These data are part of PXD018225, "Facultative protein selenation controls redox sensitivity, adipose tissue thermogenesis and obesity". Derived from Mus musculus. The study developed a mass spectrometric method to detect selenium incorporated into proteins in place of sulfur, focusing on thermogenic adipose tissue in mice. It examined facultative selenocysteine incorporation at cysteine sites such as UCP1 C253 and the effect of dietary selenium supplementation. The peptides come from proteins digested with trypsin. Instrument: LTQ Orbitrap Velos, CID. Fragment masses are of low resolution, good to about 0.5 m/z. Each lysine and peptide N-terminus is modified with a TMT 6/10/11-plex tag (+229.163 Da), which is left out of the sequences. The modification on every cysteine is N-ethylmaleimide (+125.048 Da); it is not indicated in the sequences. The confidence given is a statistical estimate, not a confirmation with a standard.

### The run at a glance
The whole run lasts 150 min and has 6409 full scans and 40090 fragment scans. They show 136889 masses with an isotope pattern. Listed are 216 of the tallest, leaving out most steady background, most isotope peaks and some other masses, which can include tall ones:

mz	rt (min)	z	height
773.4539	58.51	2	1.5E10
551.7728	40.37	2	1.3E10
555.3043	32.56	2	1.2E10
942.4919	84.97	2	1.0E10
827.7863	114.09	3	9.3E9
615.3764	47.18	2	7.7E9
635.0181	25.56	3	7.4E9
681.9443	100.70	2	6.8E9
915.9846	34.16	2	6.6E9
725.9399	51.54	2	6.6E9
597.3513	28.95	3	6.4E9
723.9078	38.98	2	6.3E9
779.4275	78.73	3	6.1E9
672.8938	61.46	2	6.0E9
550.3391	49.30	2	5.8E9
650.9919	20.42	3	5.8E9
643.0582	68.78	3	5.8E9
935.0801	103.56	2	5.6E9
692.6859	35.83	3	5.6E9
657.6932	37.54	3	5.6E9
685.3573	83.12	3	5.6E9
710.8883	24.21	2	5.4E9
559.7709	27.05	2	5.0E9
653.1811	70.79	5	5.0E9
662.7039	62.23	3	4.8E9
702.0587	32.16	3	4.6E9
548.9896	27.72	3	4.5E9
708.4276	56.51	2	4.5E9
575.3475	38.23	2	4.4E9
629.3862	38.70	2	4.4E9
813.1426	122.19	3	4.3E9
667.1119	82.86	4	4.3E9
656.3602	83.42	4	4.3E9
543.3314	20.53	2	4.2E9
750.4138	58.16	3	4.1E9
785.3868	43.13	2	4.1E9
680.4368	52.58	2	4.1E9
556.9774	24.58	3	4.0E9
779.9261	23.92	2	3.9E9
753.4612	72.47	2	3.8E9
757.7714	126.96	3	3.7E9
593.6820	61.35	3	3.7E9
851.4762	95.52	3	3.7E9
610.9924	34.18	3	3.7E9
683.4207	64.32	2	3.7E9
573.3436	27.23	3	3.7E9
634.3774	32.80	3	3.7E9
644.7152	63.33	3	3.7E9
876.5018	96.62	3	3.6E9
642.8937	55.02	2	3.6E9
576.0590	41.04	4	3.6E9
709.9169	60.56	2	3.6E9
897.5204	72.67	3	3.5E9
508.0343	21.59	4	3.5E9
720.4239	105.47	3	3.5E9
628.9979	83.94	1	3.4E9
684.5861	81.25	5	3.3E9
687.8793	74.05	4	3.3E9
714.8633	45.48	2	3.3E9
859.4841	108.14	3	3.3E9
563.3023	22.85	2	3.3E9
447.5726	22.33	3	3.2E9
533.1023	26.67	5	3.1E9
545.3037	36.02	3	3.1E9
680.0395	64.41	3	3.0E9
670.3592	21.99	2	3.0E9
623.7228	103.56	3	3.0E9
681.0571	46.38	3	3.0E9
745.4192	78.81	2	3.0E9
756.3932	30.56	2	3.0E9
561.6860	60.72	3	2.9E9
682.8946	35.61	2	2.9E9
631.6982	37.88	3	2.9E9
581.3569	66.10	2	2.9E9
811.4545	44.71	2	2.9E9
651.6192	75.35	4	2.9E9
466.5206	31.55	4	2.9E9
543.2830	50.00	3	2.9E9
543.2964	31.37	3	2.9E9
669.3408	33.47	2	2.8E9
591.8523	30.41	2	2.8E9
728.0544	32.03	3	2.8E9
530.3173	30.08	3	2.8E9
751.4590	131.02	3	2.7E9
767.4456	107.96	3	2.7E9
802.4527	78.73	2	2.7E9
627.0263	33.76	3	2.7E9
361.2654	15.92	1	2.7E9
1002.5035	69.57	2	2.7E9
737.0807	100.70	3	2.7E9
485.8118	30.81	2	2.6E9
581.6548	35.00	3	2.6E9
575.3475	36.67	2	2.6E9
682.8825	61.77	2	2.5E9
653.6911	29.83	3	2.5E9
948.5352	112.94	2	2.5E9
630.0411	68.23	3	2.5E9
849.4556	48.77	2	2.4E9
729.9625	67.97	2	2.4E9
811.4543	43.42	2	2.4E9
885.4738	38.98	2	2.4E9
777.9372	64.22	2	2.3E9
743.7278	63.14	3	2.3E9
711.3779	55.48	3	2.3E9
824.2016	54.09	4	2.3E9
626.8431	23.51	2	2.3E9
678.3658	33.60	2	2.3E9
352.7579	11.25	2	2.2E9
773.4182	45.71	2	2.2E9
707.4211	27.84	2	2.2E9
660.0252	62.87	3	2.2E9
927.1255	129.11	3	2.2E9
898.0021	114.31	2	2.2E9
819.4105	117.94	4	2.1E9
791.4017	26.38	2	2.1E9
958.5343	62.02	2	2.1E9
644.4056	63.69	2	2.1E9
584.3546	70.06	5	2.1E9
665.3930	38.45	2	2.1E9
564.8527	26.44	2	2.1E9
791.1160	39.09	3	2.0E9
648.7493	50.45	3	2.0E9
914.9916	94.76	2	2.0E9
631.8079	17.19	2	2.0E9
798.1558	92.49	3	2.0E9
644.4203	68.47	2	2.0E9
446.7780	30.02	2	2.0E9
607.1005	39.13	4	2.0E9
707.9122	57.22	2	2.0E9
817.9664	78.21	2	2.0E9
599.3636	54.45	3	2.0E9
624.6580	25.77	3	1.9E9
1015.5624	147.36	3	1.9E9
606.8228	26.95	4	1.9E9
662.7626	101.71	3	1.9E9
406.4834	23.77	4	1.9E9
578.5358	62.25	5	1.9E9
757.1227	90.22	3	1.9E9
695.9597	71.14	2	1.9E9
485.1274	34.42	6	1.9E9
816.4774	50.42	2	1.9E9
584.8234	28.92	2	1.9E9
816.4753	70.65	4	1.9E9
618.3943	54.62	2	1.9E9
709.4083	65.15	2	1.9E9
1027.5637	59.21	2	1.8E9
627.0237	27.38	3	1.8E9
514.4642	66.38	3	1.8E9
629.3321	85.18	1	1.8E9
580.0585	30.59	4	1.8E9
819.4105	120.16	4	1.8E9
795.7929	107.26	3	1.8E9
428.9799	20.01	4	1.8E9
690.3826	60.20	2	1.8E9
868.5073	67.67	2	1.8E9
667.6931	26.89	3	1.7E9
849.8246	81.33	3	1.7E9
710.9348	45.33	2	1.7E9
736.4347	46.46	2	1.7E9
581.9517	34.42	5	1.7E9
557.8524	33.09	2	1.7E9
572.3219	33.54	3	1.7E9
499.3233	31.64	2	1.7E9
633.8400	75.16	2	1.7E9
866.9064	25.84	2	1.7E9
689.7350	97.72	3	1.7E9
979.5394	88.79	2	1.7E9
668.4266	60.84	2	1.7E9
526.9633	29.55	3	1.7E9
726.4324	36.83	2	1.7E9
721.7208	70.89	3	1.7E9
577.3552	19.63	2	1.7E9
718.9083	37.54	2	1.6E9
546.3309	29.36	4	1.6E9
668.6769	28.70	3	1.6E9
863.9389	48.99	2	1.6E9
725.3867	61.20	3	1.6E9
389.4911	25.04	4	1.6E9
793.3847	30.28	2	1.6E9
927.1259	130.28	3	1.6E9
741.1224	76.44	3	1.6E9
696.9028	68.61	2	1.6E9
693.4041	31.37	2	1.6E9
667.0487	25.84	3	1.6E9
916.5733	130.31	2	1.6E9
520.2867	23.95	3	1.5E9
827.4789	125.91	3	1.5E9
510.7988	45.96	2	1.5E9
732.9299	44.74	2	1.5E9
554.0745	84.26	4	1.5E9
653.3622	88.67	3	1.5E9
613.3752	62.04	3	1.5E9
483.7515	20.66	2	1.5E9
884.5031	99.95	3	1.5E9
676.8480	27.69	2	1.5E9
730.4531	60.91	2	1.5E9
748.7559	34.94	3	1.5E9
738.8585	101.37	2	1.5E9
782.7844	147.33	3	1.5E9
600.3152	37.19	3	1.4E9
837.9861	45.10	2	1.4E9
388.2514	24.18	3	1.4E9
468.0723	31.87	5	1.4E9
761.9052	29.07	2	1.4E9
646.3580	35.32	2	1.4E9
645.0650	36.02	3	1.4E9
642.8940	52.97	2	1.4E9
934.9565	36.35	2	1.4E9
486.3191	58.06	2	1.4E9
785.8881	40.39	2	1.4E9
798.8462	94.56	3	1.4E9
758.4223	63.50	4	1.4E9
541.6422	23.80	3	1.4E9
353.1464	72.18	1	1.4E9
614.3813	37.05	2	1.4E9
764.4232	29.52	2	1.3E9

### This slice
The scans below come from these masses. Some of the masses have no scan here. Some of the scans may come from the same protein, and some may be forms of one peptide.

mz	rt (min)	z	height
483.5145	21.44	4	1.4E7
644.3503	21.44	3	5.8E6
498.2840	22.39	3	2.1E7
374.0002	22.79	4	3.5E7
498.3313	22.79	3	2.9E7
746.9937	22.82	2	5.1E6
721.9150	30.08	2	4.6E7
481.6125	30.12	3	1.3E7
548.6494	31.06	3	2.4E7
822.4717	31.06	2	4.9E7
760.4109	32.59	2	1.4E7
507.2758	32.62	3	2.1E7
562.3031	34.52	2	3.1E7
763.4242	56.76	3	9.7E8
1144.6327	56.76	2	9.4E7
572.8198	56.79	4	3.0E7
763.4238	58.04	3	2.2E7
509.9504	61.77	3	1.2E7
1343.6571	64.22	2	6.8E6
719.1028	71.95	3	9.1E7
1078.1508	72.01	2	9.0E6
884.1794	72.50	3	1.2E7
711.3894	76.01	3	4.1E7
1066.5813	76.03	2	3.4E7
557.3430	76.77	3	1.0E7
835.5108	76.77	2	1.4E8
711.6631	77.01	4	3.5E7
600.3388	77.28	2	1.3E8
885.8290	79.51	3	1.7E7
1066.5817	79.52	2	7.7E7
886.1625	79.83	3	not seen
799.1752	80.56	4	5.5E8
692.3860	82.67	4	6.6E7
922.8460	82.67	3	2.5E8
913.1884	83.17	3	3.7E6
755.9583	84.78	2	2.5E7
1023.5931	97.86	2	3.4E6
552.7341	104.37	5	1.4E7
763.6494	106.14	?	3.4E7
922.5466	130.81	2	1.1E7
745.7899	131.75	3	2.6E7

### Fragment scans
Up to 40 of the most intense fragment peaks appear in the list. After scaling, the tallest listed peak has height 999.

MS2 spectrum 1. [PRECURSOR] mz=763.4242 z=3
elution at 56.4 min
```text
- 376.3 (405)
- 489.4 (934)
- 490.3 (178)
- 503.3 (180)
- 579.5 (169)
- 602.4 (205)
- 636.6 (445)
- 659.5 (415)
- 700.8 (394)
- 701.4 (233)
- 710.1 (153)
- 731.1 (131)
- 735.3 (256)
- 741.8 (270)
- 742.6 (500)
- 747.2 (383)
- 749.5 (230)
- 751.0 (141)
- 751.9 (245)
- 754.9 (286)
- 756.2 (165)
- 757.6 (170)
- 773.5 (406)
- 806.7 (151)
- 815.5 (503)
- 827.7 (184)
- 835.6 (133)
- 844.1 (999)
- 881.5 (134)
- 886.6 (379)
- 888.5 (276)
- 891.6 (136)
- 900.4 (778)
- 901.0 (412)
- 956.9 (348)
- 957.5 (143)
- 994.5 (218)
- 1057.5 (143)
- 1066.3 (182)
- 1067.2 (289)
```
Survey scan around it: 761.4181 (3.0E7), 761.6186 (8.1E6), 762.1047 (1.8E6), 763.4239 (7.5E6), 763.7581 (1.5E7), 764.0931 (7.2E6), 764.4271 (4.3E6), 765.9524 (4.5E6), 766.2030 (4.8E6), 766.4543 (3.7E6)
Best candidate: RGPCIIYNEDNGIIK
Probability correct: 0.99
Protein: Large ribosomal subunit protein uL4 (Rpl4, Q9D8E6)
Identified fragments: 376.3 [y1+], 489.4 [y2+], 490.3 [y2+ iso1], 579.5 [b7++], 602.4 [y3+], 636.6 [b8++], 659.5 [y4+], 700.8 [b9++], 749.5 [b10-H2O++], 751.9 [y11-H2O++], 757.6 [p-H2O+++], 773.5 [y5+], 815.5 [b11++], 844.1 [b12++], 881.5 [b5+], 888.5 [y6+], 891.6 [b13-H2O++], 900.4 [b13++], 956.9 [b14++], 994.5 [b6+]

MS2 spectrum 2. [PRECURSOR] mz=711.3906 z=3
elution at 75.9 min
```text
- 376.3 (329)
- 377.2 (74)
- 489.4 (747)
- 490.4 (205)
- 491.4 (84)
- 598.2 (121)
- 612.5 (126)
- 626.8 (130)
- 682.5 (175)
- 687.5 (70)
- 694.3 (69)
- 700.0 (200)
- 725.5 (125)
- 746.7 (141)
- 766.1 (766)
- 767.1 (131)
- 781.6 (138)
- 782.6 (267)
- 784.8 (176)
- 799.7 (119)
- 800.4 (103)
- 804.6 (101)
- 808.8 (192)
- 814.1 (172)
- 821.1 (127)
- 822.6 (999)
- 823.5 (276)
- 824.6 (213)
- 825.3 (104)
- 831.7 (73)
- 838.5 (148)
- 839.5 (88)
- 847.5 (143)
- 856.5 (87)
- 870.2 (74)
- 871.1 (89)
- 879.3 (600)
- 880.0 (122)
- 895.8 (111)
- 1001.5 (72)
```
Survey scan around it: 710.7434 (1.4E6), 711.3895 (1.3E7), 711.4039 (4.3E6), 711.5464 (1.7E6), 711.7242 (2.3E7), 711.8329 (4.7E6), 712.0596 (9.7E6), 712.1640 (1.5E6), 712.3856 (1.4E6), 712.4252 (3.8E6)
Compared with scan 1, the neutral mass is about 156.10 Da lighter. Recurring here: that scan's y1+ and y2+. Moved by the same mass, divided by the ion's charge: that scan's b5+ to 725.5 (b4+ here), b6+ to 838.5 (b5+ here), b12++ to 766.1 (b11++ here), b13++ to 822.6 (b12++ here), b14++ to 879.3 (b13++ here).
Best candidate: GPCIIYNEDNGIIK
Probability correct: 0.90
Protein: Large ribosomal subunit protein uL4 (Rpl4, Q9D8E6)
Identified fragments: 376.3 [y1+], 377.2 [y1+ iso1], 489.4 [y2+], 490.4 [y2+ iso1], 612.5 [b3+], 725.5 [b4+], 766.1 [b11++], 822.6 [b12++], 838.5 [b5+], 839.5 [b5+ iso1], 870.2 [b13-H2O++], 879.3 [b13++], 1001.5 [b6+]

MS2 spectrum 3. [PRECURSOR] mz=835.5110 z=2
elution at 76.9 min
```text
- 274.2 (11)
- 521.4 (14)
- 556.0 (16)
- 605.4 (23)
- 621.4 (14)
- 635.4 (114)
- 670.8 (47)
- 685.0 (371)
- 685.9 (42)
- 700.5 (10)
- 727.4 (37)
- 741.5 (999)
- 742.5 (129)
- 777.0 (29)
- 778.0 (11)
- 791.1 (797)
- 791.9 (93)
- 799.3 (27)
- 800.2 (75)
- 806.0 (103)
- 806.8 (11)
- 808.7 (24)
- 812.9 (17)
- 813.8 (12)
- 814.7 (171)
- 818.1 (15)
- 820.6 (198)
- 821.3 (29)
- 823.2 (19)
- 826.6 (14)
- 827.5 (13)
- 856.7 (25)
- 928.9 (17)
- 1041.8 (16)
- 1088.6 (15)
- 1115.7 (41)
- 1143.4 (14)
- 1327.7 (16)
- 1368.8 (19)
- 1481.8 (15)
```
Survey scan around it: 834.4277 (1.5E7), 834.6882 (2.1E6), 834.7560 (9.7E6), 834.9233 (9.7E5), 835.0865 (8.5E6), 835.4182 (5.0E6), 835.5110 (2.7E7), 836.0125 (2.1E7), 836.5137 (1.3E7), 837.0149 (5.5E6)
Best candidate: IKGVGGACVLVA
Probability correct: 0.99
Protein: Large ribosomal subunit protein uL15 (Rpl27a, P14115)
Identified fragments: 635.4 [b8++], 685.0 [b9++], 741.5 [b10++], 791.1 [b11++], 814.7 [y8+], 856.7 [b4+], 1041.8 [b7+], 1368.8 [b9+]

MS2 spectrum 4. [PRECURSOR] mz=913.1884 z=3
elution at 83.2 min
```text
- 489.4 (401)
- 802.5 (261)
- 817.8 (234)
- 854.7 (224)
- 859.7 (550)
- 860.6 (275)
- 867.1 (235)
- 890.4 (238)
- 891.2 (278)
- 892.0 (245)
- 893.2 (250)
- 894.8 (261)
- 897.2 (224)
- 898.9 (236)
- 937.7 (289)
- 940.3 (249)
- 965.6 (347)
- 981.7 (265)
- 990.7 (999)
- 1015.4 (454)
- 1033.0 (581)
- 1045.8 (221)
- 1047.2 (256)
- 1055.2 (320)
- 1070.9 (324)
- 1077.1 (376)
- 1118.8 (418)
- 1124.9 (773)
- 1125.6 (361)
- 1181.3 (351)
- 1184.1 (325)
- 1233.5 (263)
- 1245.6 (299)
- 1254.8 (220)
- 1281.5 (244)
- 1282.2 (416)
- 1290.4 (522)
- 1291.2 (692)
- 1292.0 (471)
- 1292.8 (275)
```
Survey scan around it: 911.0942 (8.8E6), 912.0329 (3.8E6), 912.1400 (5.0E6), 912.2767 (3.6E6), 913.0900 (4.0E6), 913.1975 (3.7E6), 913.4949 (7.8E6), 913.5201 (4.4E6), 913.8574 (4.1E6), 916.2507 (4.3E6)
Best candidate: FLQASEDLLKEHYTDLK
Probability correct: 0.90
Protein: Nucleoside diphosphate kinase A (Nme1, P15532)
Identified fragments: 489.4 [y2+], 802.5 [b10++], 859.7 [y10++], 867.1 [b11++], 981.7 [y12++], 1125.6 [b15++], 1181.3 [y16++]

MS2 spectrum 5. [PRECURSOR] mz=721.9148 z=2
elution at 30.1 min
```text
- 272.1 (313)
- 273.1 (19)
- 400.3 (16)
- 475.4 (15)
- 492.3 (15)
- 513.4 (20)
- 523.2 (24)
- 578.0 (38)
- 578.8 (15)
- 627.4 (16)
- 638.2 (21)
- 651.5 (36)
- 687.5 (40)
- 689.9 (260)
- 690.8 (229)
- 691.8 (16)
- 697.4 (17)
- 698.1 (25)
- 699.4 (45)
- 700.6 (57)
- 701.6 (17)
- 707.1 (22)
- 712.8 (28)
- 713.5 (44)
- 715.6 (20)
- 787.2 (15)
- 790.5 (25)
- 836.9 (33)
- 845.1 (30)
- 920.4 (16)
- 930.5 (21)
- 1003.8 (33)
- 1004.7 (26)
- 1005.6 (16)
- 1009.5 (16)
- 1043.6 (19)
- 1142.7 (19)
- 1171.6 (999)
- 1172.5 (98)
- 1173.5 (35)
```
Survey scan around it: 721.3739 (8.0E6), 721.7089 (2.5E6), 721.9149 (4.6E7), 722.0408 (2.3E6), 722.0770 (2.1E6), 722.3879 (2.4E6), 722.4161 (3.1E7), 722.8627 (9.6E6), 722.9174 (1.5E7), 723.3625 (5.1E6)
Best candidate: AVLGGLSQTDPR
Probability correct: 0.90
Protein: Protein phosphatase PTC7 homolog (Pptc7, Q6NVE9)
Identified fragments: 272.1 [y2+], 712.8 [p-H2O++], 930.5 [y9+], 1171.6 [b10+], 1172.5 [b10+ iso1]

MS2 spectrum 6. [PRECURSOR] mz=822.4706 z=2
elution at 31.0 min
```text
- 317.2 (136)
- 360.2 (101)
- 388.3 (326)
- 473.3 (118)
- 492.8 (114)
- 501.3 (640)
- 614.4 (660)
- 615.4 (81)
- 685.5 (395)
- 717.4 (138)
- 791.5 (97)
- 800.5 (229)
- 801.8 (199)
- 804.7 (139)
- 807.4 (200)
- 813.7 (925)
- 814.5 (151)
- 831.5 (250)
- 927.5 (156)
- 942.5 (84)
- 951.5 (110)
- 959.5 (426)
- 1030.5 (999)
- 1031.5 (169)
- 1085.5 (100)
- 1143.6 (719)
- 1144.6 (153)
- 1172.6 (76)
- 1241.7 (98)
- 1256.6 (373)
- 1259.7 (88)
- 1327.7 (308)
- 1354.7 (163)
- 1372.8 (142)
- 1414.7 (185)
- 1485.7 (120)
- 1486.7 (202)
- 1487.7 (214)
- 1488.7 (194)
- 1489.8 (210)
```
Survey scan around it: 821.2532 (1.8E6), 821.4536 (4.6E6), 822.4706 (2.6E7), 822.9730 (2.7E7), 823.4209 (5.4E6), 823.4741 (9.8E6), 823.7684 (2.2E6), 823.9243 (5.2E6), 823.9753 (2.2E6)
Best candidate: SALLAQNGTSSLPR
Probability correct: 0.99
Protein: Pleckstrin homology-like domain family B member 1 (Phldb1, Q6PDH0)
Identified fragments: 317.2 [b1+], 360.2 [a2+], 388.3 [b2+], 473.3 [a3+], 501.3 [b3+], 614.4 [b4+], 615.4 [b4+ iso1], 685.5 [b5+], 717.4 [y7+], 813.7 [p-H2O++], 831.5 [y8+], 927.5 [b7+], 942.5 [y9-NH3+], 959.5 [y9+], 1030.5 [y10+], 1031.5 [y10+ iso1], 1085.5 [b9+], 1143.6 [y11+], 1144.6 [y11+ iso1], 1172.6 [b10+], 1241.7 [b11-H2O+], 1256.6 [y12+], 1259.7 [b11+], 1327.7 [y13+], 1354.7 [b12-H2O+], 1372.8 [b12+]

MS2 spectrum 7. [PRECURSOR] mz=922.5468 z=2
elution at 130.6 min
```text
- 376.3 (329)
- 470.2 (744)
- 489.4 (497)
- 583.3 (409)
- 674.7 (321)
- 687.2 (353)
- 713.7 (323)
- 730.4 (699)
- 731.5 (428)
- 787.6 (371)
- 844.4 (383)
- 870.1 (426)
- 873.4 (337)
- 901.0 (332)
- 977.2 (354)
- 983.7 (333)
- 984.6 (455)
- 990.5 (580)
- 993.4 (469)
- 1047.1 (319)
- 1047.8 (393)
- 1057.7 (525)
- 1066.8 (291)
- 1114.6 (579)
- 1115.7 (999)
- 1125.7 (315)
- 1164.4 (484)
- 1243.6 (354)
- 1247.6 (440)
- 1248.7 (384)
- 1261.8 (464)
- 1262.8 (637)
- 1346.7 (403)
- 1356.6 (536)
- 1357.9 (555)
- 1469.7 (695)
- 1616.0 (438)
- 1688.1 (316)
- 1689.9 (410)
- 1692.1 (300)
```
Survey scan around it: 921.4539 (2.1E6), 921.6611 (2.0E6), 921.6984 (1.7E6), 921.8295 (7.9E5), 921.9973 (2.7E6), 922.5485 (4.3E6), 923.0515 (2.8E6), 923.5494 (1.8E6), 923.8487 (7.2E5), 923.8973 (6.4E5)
Best candidate: none found

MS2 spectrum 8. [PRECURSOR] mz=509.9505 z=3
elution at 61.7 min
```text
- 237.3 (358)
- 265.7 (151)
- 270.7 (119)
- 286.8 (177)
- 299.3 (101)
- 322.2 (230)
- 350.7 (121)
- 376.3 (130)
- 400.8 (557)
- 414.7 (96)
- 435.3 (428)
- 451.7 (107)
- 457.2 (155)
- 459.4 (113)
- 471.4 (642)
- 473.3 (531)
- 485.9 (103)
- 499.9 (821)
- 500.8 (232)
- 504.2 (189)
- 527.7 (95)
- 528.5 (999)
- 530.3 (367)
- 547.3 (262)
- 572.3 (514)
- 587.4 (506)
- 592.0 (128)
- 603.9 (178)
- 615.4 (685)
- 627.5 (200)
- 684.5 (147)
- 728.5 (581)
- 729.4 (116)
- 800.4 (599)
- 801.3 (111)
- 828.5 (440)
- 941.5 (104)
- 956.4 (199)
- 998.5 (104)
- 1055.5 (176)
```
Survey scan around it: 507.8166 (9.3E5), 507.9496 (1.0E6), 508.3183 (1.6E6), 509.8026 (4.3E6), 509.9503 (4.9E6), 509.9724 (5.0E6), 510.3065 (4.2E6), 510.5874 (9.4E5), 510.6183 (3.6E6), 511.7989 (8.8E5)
Best candidate: LQSGICHLFR
Probability correct: 0.99
Protein: Aspartate--tRNA ligase, cytoplasmic (Dars1, Q922B2)
Identified fragments: 286.8 [y4++], 322.2 [y2+], 400.8 [y5++], 435.3 [y3+], 457.2 [y6++], 471.4 [b2+], 485.9 [y7++], 504.2 [p-H2O+++], 530.3 [a3+], 547.3 [b7++], 572.3 [y4+], 587.4 [a4+], 603.9 [b8++], 615.4 [b4+], 728.5 [b5+], 729.4 [b5+ iso1], 800.4 [y5+], 801.3 [y5+ iso1], 956.4 [b6+]

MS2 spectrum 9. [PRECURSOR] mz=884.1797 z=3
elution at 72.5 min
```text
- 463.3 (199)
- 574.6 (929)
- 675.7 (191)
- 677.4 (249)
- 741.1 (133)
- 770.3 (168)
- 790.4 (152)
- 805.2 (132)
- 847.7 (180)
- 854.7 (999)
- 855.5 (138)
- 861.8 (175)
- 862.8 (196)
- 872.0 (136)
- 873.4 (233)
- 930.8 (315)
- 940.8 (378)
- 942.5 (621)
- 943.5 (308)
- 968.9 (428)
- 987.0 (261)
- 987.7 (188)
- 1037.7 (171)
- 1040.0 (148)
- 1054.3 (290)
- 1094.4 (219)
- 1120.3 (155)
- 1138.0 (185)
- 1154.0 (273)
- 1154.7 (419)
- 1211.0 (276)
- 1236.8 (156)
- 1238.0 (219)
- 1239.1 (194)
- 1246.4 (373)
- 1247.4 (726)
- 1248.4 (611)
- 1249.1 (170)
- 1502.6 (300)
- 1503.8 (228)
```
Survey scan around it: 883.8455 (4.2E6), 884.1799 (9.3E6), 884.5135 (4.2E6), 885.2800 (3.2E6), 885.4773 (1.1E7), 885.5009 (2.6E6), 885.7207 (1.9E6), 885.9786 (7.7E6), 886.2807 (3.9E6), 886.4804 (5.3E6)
Best candidate: IAENLGDVQMSDKITISK with an M+1 precursor
Probability correct: 0.99
Protein: Mitochondrial disaggregase (Clpb, Q60649)
Identified fragments: 463.3 [y2+], 574.6 [y6++], 675.7 [y8++], 677.4 [y4+], 741.1 [y9++], 790.4 [y5+], 805.2 [y10++], 854.7 [y11++], 930.8 [b13++], 940.8 [y13++], 942.5 [b7+], 943.5 [b7+ iso1], 987.0 [b14++], 1037.7 [b15++], 1054.3 [y15++], 1094.4 [b16++], 1138.0 [b17++], 1154.0 [y17++], 1502.6 [b12+], 1503.8 [b12+ iso1]

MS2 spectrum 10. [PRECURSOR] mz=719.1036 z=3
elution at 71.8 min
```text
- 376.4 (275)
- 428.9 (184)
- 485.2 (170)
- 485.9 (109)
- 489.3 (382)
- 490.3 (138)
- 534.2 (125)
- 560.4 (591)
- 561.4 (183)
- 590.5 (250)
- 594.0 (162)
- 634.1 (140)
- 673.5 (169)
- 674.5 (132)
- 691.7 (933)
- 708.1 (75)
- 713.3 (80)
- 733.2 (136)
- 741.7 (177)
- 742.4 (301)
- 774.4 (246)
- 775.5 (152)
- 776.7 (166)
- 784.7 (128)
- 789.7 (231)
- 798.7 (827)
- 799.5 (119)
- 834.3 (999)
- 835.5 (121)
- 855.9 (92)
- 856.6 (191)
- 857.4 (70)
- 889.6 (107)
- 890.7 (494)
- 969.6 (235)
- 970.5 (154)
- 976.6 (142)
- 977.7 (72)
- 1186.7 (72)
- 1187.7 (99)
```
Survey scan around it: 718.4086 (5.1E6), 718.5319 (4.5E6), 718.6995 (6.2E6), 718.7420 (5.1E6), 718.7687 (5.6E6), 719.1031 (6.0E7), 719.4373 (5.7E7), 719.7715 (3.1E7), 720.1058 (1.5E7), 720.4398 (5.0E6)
Best candidate: RGGNLELPLSDTLAIK
Probability correct: 0.99
Protein: ATP-binding cassette sub-family D member 2 (Abcd2, Q61285)
Identified fragments: 376.4 [y1+], 428.9 [b6++], 485.2 [b7++], 489.3 [y2+], 490.3 [y2+ iso1], 534.2 [b8++], 560.4 [y3+], 561.4 [y3+ iso1], 590.5 [b9++], 594.0 [y9++], 634.1 [b10++], 673.5 [y4+], 691.7 [b11++], 713.3 [p-H2O+++], 742.4 [b12++], 774.4 [y5+], 775.5 [y5+ iso1], 789.7 [b13-H2O++], 798.7 [b13++], 834.3 [b14++], 856.6 [b6+], 857.4 [b6+ iso1], 889.6 [y6+], 890.7 [b15++], 969.6 [b7+], 970.5 [b7+ iso1], 976.6 [y7+], 977.7 [y7+ iso1], 1186.7 [y9+]

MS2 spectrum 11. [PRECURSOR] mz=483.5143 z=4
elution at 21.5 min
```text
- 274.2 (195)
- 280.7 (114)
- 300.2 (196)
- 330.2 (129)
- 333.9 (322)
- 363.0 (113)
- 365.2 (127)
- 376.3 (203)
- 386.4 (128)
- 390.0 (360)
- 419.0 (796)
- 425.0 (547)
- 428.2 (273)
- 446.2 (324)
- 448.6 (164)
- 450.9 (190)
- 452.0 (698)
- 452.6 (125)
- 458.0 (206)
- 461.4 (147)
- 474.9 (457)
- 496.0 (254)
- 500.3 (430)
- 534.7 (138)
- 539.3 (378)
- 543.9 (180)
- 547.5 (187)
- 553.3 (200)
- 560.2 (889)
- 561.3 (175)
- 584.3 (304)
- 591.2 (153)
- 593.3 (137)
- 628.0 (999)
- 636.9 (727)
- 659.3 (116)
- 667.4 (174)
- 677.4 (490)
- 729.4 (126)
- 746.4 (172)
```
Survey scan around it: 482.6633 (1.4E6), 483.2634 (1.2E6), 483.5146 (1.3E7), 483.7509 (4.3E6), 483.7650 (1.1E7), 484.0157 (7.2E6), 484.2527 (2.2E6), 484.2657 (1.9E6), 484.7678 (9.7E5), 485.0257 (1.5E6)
Best candidate: HPEGHIVSVSVNGDVR
Probability correct: 0.99
Protein: Regulatory-associated protein of mTOR (Rptor, Q8K4Q0)
Identified fragments: 274.2 [y2+], 280.7 [y5++], 330.2 [y6++], 425.0 [b10+++], 428.2 [y4-H2O+ or y12+++], 446.2 [y4+], 450.9 [b6++], 500.3 [b7++], 543.9 [b8++], 560.2 [y5+], 561.3 [y5+ iso1], 593.3 [b3+ or b9++], 636.9 [b10++], 659.3 [y6+], 729.4 [y7-NH3+], 746.4 [y7+]

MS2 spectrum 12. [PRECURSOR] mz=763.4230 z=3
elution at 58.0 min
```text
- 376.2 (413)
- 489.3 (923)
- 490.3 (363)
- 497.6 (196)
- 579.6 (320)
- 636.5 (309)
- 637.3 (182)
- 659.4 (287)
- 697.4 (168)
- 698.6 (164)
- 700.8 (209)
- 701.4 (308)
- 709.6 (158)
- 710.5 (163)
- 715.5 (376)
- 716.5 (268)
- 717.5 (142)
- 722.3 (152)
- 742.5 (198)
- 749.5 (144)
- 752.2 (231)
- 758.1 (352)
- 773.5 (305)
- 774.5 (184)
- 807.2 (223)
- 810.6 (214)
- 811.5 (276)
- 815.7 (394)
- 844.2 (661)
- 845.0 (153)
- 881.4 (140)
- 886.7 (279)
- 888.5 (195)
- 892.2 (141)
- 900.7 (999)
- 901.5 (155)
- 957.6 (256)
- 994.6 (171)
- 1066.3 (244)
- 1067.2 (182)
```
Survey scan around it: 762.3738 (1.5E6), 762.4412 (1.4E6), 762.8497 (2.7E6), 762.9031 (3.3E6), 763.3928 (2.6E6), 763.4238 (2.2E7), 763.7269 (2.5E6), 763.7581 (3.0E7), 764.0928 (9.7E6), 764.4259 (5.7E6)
The same precursor as scan 1, but 2 min later. The peaks in common include scan 1's b11++, b12++, b13++, y1+, y2+, y4+, y5+ and y6+.
Best candidate: RGPCIIYNEDNGIIK
Probability correct: 0.99
Protein: Large ribosomal subunit protein uL4 (Rpl4, Q9D8E6)
Identified fragments: 376.2 [y1+], 489.3 [y2+], 490.3 [y2+ iso1], 579.6 [b7++], 636.5 [b8++], 659.4 [y4+], 700.8 [b9++], 749.5 [b10-H2O++], 773.5 [y5+], 774.5 [y5+ iso1], 815.7 [b11++], 844.2 [b12++], 881.4 [b5+], 888.5 [y6+], 900.7 [b13++], 994.6 [b6+]

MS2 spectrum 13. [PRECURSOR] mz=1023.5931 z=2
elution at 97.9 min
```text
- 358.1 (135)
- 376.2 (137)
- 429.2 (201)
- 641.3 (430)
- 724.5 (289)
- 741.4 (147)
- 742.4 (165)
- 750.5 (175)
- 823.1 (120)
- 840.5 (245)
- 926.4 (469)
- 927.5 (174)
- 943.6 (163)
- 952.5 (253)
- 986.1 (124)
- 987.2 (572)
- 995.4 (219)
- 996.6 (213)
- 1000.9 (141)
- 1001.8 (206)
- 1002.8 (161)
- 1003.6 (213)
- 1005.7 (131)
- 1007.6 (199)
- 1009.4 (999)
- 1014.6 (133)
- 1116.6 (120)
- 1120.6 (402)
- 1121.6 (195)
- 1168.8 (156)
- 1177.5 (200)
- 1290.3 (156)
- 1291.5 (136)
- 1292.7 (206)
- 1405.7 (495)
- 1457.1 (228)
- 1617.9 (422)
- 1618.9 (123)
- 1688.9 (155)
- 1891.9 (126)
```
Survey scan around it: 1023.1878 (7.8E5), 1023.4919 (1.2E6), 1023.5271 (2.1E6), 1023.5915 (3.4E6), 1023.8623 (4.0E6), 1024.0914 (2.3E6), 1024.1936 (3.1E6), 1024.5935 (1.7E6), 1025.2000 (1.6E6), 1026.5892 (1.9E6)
Best candidate: QAPDIGDLGTVNLFK
Probability correct: 0.99
Protein: Mediator of RNA polymerase II transcription subunit 17 (Med17, Q8VCD5)
Identified fragments: 358.1 [b1+], 376.2 [y1+], 429.2 [b2+], 641.3 [b4+], 750.5 [y4+], 926.4 [b7+], 927.5 [b7+ iso1], 1007.6 [y7+], 1014.6 [p-H2O++], 1120.6 [y8+], 1121.6 [y8+ iso1], 1292.7 [y10+], 1405.7 [y11+], 1617.9 [y13+], 1618.9 [y13+ iso1], 1688.9 [y14+]

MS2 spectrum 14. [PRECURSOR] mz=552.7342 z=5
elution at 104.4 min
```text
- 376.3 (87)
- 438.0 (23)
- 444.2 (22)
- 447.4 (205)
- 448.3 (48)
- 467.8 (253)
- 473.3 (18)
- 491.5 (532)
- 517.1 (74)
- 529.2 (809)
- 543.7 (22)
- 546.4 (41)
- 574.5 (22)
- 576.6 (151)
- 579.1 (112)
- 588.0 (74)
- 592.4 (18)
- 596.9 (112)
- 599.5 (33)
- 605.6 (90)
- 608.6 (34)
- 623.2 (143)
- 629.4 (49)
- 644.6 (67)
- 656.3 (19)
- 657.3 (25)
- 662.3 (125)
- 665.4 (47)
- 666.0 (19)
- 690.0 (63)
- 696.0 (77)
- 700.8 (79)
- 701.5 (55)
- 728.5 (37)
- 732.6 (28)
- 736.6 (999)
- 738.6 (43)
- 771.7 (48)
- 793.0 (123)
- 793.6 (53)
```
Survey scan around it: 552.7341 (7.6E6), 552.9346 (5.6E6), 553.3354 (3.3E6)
Best candidate: SKLEDIANAALAASAVTQVAK with an M+1 precursor
Probability correct: 0.99
Protein: Sec1 family domain-containing protein 1 (Scfd1, Q8BRF7)
Identified fragments: 376.3 [y1+], 447.4 [y2+], 448.3 [y2+ iso1], 546.4 [y3+], 579.1 [y10-H2O++], 588.0 [y10++], 644.6 [y11++], 736.6 [b10++], 793.0 [b11++]

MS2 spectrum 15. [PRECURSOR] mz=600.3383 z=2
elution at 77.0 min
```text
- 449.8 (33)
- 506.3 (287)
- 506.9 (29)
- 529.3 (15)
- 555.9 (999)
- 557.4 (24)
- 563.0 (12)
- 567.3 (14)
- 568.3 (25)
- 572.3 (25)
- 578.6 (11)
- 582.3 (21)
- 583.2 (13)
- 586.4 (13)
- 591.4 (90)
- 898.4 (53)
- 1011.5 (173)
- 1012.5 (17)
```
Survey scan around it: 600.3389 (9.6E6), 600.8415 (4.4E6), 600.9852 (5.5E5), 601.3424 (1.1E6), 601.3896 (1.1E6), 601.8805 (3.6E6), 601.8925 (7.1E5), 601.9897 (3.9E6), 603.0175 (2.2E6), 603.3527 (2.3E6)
Best candidate: GVGGACVLVA
Probability correct: 0.60
Protein: Large ribosomal subunit protein uL15 (Rpl27a, P14115), if the peptide is right
Identified fragments: 591.4 [p-H2O++], 898.4 [b7+], 1011.5 [b8+], 1012.5 [b8+ iso1]

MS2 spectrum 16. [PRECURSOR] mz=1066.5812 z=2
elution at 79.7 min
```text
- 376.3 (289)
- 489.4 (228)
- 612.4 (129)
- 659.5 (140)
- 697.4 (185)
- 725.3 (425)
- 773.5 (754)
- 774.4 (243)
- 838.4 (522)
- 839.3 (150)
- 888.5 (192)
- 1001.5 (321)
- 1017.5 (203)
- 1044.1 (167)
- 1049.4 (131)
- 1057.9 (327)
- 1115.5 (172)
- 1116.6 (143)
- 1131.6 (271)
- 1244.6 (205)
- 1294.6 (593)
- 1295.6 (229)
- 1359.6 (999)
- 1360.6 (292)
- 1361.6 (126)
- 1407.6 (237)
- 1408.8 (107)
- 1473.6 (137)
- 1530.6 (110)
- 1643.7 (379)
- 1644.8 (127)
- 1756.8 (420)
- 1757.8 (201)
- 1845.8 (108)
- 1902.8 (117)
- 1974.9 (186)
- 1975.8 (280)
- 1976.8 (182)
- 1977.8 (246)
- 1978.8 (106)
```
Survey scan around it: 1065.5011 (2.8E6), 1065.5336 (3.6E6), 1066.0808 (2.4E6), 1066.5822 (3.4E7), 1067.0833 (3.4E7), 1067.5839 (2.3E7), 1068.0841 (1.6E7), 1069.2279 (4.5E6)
Same neutral mass as scan 2, at another charge, but 4 min later. The peaks in common include scan 2's b3+, b4+, b5+, b6+, y1+ and y2+.
Best candidate: GPCIIYNEDNGIIK
Probability correct: 0.99
Protein: Large ribosomal subunit protein uL4 (Rpl4, Q9D8E6)
Identified fragments: 376.3 [y1+], 489.4 [y2+], 612.4 [b3+], 659.5 [y4+], 697.4 [a4+], 725.3 [b4+], 773.5 [y5+], 774.4 [y5+ iso1], 838.4 [b5+], 839.3 [b5+ iso1], 888.5 [y6+], 1001.5 [b6+], 1017.5 [y7+], 1057.9 [p-H2O++], 1115.5 [b7+], 1116.6 [b7+ iso1], 1131.6 [y8+], 1244.6 [b8+], 1294.6 [y9+], 1295.6 [y9+ iso1], 1359.6 [b9+], 1360.6 [b9+ iso1], 1407.6 [y10+], 1408.8 [y10+ iso1], 1473.6 [b10+], 1530.6 [b11+], 1643.7 [b12+], 1644.8 [b12+ iso1], 1756.8 [b13+], 1757.8 [b13+ iso1]

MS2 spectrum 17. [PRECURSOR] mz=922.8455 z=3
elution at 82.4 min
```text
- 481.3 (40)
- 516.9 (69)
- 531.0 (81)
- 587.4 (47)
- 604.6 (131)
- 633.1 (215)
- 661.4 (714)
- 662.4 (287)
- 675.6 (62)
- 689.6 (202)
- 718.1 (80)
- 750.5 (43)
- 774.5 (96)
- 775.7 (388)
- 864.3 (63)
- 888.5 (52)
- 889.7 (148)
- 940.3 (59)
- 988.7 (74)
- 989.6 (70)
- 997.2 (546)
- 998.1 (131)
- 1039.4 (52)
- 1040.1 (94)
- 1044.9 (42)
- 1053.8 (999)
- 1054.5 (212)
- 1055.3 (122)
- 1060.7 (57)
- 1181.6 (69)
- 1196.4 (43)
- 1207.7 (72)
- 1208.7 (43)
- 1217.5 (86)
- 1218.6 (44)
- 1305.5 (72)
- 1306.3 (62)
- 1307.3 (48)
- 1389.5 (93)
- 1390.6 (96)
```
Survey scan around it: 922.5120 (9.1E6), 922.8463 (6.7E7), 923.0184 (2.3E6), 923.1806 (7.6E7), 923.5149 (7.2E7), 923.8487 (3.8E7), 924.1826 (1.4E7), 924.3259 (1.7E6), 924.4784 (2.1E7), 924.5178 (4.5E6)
Best candidate: KYPNVFGIGDCTNLPTSK
Probability correct: 0.99
Protein: Sulfide:quinone oxidoreductase, mitochondrial (Sqor, Q9R112)
Identified fragments: 481.3 [b4++], 531.0 [b5++], 587.4 [b1+], 604.6 [b6++], 633.1 [b7++], 661.4 [y4+], 662.4 [y4+ iso1], 689.6 [b8++], 718.1 [b9++], 750.5 [b2+], 774.5 [y5+], 775.7 [b10++], 888.5 [y6+], 889.7 [b11++], 997.2 [b13++], 1053.8 [b14++], 1060.7 [b5+], 1196.4 [b17++], 1207.7 [b6+], 1208.7 [b6+ iso1], 1217.5 [y8+], 1218.6 [y8+ iso1], 1389.5 [y10+], 1390.6 [y10+ iso1]

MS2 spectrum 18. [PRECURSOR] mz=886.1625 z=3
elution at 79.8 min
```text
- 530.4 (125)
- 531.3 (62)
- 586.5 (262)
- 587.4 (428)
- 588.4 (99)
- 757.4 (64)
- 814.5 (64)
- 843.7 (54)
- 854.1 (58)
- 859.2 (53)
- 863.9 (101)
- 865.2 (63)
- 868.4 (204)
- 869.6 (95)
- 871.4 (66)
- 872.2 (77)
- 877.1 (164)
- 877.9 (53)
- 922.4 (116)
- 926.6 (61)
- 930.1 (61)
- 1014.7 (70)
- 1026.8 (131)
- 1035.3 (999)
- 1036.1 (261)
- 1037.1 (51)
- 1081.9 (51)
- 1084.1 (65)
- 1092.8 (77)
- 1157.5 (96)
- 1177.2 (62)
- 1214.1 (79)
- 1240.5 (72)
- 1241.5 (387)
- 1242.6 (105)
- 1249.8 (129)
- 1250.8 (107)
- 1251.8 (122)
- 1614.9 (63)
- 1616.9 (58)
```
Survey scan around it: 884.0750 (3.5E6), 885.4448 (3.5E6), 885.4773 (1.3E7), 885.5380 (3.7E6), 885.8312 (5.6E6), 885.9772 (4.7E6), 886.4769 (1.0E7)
Best candidate: IEDPEINSIEDVKEGQLLR with an M+1 precursor
Probability correct: 0.85
Protein: Protein RRP5 homolog (Pdcd11, Q6NS46)
Identified fragments: 586.5 [y5+], 587.4 [b3+], 588.4 [b3+ iso1], 922.4 [y14++], 926.6 [b6+], 1026.8 [b14-H2O++ or y16-NH3++], 1035.3 [y16++], 1092.8 [y17++], 1157.5 [y18++], 1240.5 [b9+], 1241.5 [b18++]

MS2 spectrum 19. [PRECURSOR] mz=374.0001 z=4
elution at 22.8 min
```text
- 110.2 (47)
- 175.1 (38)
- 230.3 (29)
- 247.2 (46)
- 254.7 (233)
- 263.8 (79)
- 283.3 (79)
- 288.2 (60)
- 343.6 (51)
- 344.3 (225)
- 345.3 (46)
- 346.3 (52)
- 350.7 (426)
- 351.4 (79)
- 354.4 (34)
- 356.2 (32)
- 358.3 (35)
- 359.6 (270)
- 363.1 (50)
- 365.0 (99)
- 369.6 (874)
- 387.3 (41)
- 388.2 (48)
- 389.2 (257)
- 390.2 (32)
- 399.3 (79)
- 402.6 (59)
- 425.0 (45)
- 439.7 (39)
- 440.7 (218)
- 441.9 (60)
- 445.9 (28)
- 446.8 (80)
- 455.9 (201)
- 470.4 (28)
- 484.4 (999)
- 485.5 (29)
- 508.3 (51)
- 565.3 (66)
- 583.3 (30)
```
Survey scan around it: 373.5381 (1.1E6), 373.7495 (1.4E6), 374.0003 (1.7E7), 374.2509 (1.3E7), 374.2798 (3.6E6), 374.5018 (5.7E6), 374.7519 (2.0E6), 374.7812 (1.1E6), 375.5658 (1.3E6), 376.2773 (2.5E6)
Best candidate: IKPLGHTLR
Probability correct: 0.99
Protein: Dolichol kinase (Dolk, Q8R2Y3)
Identified fragments: 110.2 [immonium H], 175.1 [y1+], 254.7 [y4-H2O++], 263.8 [y4++], 288.2 [y2+], 350.7 [b2++], 369.6 [p-H2O++++], 389.2 [y3+], 390.2 [y3+ iso1], 440.7 [b8+++], 455.9 [b4++], 484.4 [b5++], 583.3 [y5+]

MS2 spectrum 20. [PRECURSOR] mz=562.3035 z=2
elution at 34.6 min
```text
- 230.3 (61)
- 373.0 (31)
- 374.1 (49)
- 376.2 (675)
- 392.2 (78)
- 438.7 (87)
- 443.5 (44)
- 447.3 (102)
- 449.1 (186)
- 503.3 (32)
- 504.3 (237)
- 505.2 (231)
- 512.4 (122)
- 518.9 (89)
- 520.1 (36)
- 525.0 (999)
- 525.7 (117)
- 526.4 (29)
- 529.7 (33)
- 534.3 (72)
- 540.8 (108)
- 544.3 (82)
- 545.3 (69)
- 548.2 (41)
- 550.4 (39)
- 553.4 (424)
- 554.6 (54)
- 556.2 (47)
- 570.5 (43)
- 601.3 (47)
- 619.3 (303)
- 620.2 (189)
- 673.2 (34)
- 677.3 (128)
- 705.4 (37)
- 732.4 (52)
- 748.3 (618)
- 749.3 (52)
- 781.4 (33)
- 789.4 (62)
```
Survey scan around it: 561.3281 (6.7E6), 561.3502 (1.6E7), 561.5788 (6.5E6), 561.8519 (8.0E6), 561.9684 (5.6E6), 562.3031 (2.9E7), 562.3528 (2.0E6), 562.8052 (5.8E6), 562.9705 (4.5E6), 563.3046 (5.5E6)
Best candidate: EEFLNSR
Probability correct: 0.15
Alternatives: EEFINSR (0.15)
Mass alone cannot separate the I and L versions.
Protein: C-Maf-inducing protein (Cmip, Q9D486) (or a close relative), if the peptide is right
Identified fragments for the first candidate: 376.2 [y3+], 553.4 [p-H2O++], 619.3 [y5-NH3+], 748.3 [b4+], 749.3 [b4+ iso1]

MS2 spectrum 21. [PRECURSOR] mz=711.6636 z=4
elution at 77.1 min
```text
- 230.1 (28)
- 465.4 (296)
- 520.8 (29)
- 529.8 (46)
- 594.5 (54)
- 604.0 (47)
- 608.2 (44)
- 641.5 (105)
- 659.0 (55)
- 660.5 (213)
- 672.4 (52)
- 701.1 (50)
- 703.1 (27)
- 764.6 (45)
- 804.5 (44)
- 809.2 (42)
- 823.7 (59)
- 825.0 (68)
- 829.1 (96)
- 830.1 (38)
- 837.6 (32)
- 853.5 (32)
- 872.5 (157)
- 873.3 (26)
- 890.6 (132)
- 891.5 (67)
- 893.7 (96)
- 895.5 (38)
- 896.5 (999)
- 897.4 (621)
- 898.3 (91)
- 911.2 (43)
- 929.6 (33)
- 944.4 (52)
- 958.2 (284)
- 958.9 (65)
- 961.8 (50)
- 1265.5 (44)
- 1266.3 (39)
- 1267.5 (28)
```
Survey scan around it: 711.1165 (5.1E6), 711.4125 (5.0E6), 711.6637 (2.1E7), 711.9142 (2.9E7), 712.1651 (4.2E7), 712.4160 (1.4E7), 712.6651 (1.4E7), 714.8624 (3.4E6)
Best candidate: GFCFITFKEEEPVKK
Probability correct: 0.99
Protein: Heterogeneous nuclear ribonucleoprotein D0 (Hnrnpd, Q60668)
Identified fragments: 465.4 [y4++], 529.8 [y5++], 594.5 [y6++], 641.5 [y10+++], 659.0 [y7++], 764.6 [b8++], 809.2 [b4+], 829.1 [b9++], 837.6 [y8++], 893.7 [b10++], 911.2 [y9++], 929.6 [y4+], 958.2 [b11++], 961.8 [y10++]

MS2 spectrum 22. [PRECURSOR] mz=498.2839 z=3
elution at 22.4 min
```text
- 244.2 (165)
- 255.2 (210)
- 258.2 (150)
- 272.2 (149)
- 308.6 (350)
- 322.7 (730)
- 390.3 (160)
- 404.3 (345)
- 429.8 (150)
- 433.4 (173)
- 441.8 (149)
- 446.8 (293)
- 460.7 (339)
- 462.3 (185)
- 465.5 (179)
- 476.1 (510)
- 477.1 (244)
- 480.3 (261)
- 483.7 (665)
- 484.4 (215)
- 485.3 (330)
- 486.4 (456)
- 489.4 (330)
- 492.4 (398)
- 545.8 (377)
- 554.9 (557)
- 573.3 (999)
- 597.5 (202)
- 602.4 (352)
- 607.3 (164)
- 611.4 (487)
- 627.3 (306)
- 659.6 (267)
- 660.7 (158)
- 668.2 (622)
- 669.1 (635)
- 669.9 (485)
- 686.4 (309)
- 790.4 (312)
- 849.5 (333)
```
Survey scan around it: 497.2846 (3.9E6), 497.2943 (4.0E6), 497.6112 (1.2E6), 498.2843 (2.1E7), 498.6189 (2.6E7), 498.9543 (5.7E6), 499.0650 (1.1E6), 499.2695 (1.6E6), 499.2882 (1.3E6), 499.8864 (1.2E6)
Best candidate: REEYISTLPR
Probability correct: 0.99
Protein: Rho GTPase-activating protein 5 (Arhgap5, P97393)
Identified fragments: 255.2 [y2-NH3+], 258.2 [b2++], 272.2 [y2+], 322.7 [b3++], 404.3 [b4++], 460.7 [b5++], 486.4 [y4+], 492.4 [p-H2O+++], 573.3 [y5+], 611.4 [b8++], 686.4 [y6+], 849.5 [y7+]

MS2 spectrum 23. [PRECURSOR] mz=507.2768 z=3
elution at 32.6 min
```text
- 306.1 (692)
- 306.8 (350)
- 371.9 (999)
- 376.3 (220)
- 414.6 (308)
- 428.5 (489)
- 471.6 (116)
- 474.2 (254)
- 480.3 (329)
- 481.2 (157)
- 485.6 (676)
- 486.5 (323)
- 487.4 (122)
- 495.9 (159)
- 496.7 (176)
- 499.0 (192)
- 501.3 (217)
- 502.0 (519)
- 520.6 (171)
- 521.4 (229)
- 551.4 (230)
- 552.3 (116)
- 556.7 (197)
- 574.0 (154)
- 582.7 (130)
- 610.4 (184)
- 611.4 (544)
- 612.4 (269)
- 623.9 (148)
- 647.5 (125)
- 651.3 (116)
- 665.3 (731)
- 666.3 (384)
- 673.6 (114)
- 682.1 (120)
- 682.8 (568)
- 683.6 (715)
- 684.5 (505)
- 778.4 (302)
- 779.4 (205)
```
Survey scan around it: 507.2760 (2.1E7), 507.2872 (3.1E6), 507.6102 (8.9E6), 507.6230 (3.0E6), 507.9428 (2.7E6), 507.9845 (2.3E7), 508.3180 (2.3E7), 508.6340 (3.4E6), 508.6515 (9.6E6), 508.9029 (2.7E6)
Best candidate: MIHMLNAAAYR
Probability correct: 0.99
Protein: ATP-binding cassette sub-family D member 2 (Abcd2, Q61285)
Identified fragments: 306.1 [b3++], 371.9 [b4++], 428.5 [b5++], 474.2 [b2+], 480.3 [y4+], 485.6 [b6++], 501.3 [p-H2O+++], 520.6 [b7++], 551.4 [y5+], 556.7 [b8++], 611.4 [b3+], 612.4 [b3+ iso1], 665.3 [y6+], 666.3 [y6+ iso1], 673.6 [b10++], 778.4 [y7+]

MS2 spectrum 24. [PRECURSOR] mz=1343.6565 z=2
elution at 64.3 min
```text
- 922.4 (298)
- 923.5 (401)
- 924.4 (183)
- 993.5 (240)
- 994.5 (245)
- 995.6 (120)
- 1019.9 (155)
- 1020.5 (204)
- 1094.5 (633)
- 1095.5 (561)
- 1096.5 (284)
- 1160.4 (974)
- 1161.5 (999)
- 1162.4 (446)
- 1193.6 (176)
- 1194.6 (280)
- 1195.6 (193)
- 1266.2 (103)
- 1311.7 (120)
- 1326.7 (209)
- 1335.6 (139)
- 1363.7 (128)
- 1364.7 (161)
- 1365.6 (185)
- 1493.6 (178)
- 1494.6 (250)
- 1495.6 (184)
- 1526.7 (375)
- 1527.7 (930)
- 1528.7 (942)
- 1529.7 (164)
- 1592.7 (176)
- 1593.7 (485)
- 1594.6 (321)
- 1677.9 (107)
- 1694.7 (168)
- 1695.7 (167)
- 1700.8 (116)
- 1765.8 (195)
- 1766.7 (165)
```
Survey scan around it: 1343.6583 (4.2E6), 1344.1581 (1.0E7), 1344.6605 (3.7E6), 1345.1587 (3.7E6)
Best candidate: AGGGGGGGGGSSGDYGLVTAGCGFGK
Probability correct: 0.60
Protein: Protein phosphatase PTC7 homolog (Pptc7, Q6NVE9), if the peptide is right
Identified fragments: 922.4 [y6+], 993.5 [y7+], 1094.5 [y8+], 1160.4 [b14+], 1193.6 [y9+], 1363.7 [y11+], 1493.6 [b17+], 1526.7 [y12+], 1592.7 [b18+]

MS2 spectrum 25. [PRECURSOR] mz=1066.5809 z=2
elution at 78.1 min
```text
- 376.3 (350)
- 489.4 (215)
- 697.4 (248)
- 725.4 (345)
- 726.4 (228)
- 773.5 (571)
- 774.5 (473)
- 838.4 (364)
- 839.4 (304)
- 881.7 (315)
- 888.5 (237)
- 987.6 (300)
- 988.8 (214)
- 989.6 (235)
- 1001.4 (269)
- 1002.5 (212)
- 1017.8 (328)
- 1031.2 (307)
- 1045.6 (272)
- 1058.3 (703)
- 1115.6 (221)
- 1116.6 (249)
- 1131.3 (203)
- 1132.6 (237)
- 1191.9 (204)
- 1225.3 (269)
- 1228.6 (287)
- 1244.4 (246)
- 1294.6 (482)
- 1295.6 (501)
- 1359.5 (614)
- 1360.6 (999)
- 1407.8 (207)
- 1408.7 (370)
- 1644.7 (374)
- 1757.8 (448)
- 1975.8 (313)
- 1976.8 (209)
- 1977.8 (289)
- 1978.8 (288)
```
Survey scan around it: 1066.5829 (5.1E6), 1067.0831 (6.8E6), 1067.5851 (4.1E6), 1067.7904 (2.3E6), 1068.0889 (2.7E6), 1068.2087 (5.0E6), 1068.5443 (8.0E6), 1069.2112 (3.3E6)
The same precursor as scan 16, but 2 min earlier. The peaks in common include that scan's b9+, y1+, y2+, y5+, y6+, y7+, y9+ and y10+.
Best candidate: GPCIIYNEDNGIIK
Probability correct: 0.99
Protein: Large ribosomal subunit protein uL4 (Rpl4, Q9D8E6)
Identified fragments: 376.3 [y1+], 489.4 [y2+], 697.4 [a4+], 725.4 [b4+], 773.5 [y5+], 838.4 [b5+], 888.5 [y6+], 1001.4 [b6+], 1002.5 [b6+ iso1], 1017.8 [y7+], 1115.6 [b7+], 1244.4 [b8+], 1294.6 [y9+], 1359.5 [b9+], 1407.8 [y10+]

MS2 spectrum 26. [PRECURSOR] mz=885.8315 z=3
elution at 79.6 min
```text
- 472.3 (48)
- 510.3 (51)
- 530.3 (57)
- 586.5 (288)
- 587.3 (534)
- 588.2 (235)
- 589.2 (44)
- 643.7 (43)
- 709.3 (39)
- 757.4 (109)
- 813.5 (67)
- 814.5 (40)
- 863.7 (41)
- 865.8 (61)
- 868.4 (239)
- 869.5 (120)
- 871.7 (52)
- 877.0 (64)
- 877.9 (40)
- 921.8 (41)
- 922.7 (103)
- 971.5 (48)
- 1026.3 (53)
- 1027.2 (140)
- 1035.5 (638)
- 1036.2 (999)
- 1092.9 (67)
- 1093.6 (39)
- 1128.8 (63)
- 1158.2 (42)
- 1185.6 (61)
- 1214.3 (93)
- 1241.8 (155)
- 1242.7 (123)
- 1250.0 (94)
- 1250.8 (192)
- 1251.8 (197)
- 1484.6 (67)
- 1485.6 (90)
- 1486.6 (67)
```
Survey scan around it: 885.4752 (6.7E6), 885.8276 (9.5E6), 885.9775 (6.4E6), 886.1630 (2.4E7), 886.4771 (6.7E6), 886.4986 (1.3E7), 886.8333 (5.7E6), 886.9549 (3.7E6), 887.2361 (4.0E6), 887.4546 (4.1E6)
Best candidate: IEDPEINSIEDVKEGQLLR
Probability correct: 0.90
Protein: Protein RRP5 homolog (Pdcd11, Q6NS46)
Identified fragments: 472.3 [b2+], 586.5 [y5+], 587.3 [b3+], 588.2 [b3+ iso1], 813.5 [b5+], 814.5 [b5+ iso1], 865.8 [y13++], 1026.3 [y16-H2O++], 1035.5 [y16++ or b14++], 1092.9 [y17++], 1484.6 [b11+]

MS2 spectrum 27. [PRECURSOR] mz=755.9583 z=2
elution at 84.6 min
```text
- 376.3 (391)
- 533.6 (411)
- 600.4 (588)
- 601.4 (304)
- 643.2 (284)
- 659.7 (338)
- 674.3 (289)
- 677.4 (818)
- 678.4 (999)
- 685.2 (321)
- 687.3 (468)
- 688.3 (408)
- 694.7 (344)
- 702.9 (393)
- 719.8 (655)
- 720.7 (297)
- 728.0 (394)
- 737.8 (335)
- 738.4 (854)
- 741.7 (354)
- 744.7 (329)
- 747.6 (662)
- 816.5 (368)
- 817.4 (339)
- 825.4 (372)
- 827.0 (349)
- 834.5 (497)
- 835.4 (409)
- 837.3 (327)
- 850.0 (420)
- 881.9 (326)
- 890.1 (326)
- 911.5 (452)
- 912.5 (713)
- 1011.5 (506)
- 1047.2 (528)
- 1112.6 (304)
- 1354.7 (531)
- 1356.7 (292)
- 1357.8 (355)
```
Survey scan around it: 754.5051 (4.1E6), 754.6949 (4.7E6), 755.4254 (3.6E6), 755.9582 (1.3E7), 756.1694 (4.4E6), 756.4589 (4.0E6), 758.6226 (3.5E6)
Best candidate: GLTVSFPFGK
Probability correct: 0.90
Protein: Protein RRP5 homolog (Pdcd11, Q6NS46)
Identified fragments: 376.3 [y1+], 600.4 [b4+], 601.4 [b4+ iso1], 677.4 [y4+], 687.3 [b5+], 816.5 [b6-H2O+], 834.5 [b6+], 911.5 [y6+]

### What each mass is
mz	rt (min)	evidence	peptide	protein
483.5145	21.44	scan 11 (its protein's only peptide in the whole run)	HPEGHIVSVSVNGDVR	Rptor (rests on one peptide)
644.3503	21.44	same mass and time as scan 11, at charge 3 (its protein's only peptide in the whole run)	HPEGHIVSVSVNGDVR	Rptor (rests on one peptide)
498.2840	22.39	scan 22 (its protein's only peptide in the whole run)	REEYISTLPR	Arhgap5 (rests on one peptide)
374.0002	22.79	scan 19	IKPLGHTLR	Dolk
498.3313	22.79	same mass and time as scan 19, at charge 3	IKPLGHTLR	Dolk
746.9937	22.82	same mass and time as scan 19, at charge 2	IKPLGHTLR	Dolk
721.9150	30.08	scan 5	AVLGGLSQTDPR	Pptc7
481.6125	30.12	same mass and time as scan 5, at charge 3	AVLGGLSQTDPR	Pptc7
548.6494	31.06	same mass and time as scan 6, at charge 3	SALLAQNGTSSLPR	Phldb1
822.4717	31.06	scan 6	SALLAQNGTSSLPR	Phldb1
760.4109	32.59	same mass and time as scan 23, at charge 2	MIHMLNAAAYR	Abcd2
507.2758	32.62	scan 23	MIHMLNAAAYR	Abcd2
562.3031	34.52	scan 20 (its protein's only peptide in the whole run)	EEFLNSR (only a guess)	Cmip (or a close relative), if the peptide is right (rests on one peptide)
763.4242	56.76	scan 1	RGPCIIYNEDNGIIK	Rpl4
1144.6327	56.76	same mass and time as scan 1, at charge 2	RGPCIIYNEDNGIIK	Rpl4
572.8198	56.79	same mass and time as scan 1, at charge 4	RGPCIIYNEDNGIIK	Rpl4
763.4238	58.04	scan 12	RGPCIIYNEDNGIIK	Rpl4
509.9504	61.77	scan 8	LQSGICHLFR	Dars1
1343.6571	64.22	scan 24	AGGGGGGGGGSSGDYGLVTAGCGFGK (uncertain)	Pptc7, if the peptide is right
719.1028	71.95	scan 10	RGGNLELPLSDTLAIK	Abcd2
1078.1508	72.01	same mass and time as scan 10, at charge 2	RGGNLELPLSDTLAIK	Abcd2
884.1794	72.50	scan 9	IAENLGDVQMSDKITISK with an M+1 precursor	Clpb
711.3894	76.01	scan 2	GPCIIYNEDNGIIK	Rpl4
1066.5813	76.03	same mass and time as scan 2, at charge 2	GPCIIYNEDNGIIK	Rpl4
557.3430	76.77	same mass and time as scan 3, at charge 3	IKGVGGACVLVA	Rpl27a
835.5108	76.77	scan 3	IKGVGGACVLVA	Rpl27a
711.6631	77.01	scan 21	GFCFITFKEEEPVKK	Hnrnpd
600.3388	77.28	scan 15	GVGGACVLVA (uncertain)	Rpl27a, if the peptide is right
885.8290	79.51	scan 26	IEDPEINSIEDVKEGQLLR	Pdcd11
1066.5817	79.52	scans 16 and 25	GPCIIYNEDNGIIK	Rpl4
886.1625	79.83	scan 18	IEDPEINSIEDVKEGQLLR with an M+1 precursor	Pdcd11
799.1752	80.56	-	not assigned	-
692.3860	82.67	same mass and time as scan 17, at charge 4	KYPNVFGIGDCTNLPTSK	Sqor
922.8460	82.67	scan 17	KYPNVFGIGDCTNLPTSK	Sqor
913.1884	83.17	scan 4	FLQASEDLLKEHYTDLK	Nme1
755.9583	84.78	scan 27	GLTVSFPFGK	Pdcd11
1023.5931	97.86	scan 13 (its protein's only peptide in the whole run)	QAPDIGDLGTVNLFK	Med17 (rests on one peptide)
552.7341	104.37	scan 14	SKLEDIANAALAASAVTQVAK with an M+1 precursor	Scfd1
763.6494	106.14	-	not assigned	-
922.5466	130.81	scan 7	not assigned	-
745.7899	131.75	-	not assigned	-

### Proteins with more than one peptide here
- Scans 1, 2, 12, 16 and 25: 2 peptides of Large ribosomal subunit protein uL4 (Rpl4, Q9D8E6). These scans cover residues 205-219 of its 419 residues.
- Scans 10 and 23: 2 peptides of ATP-binding cassette sub-family D member 2 (Abcd2, Q61285). These scans cover residues 1-11 and 454-469 of its 741 residues.
- Scans 18, 26 and 27: 2 peptides of Protein RRP5 homolog (Pdcd11, Q6NS46). These scans cover residues 1256-1265 and 1321-1339 of its 1862 residues.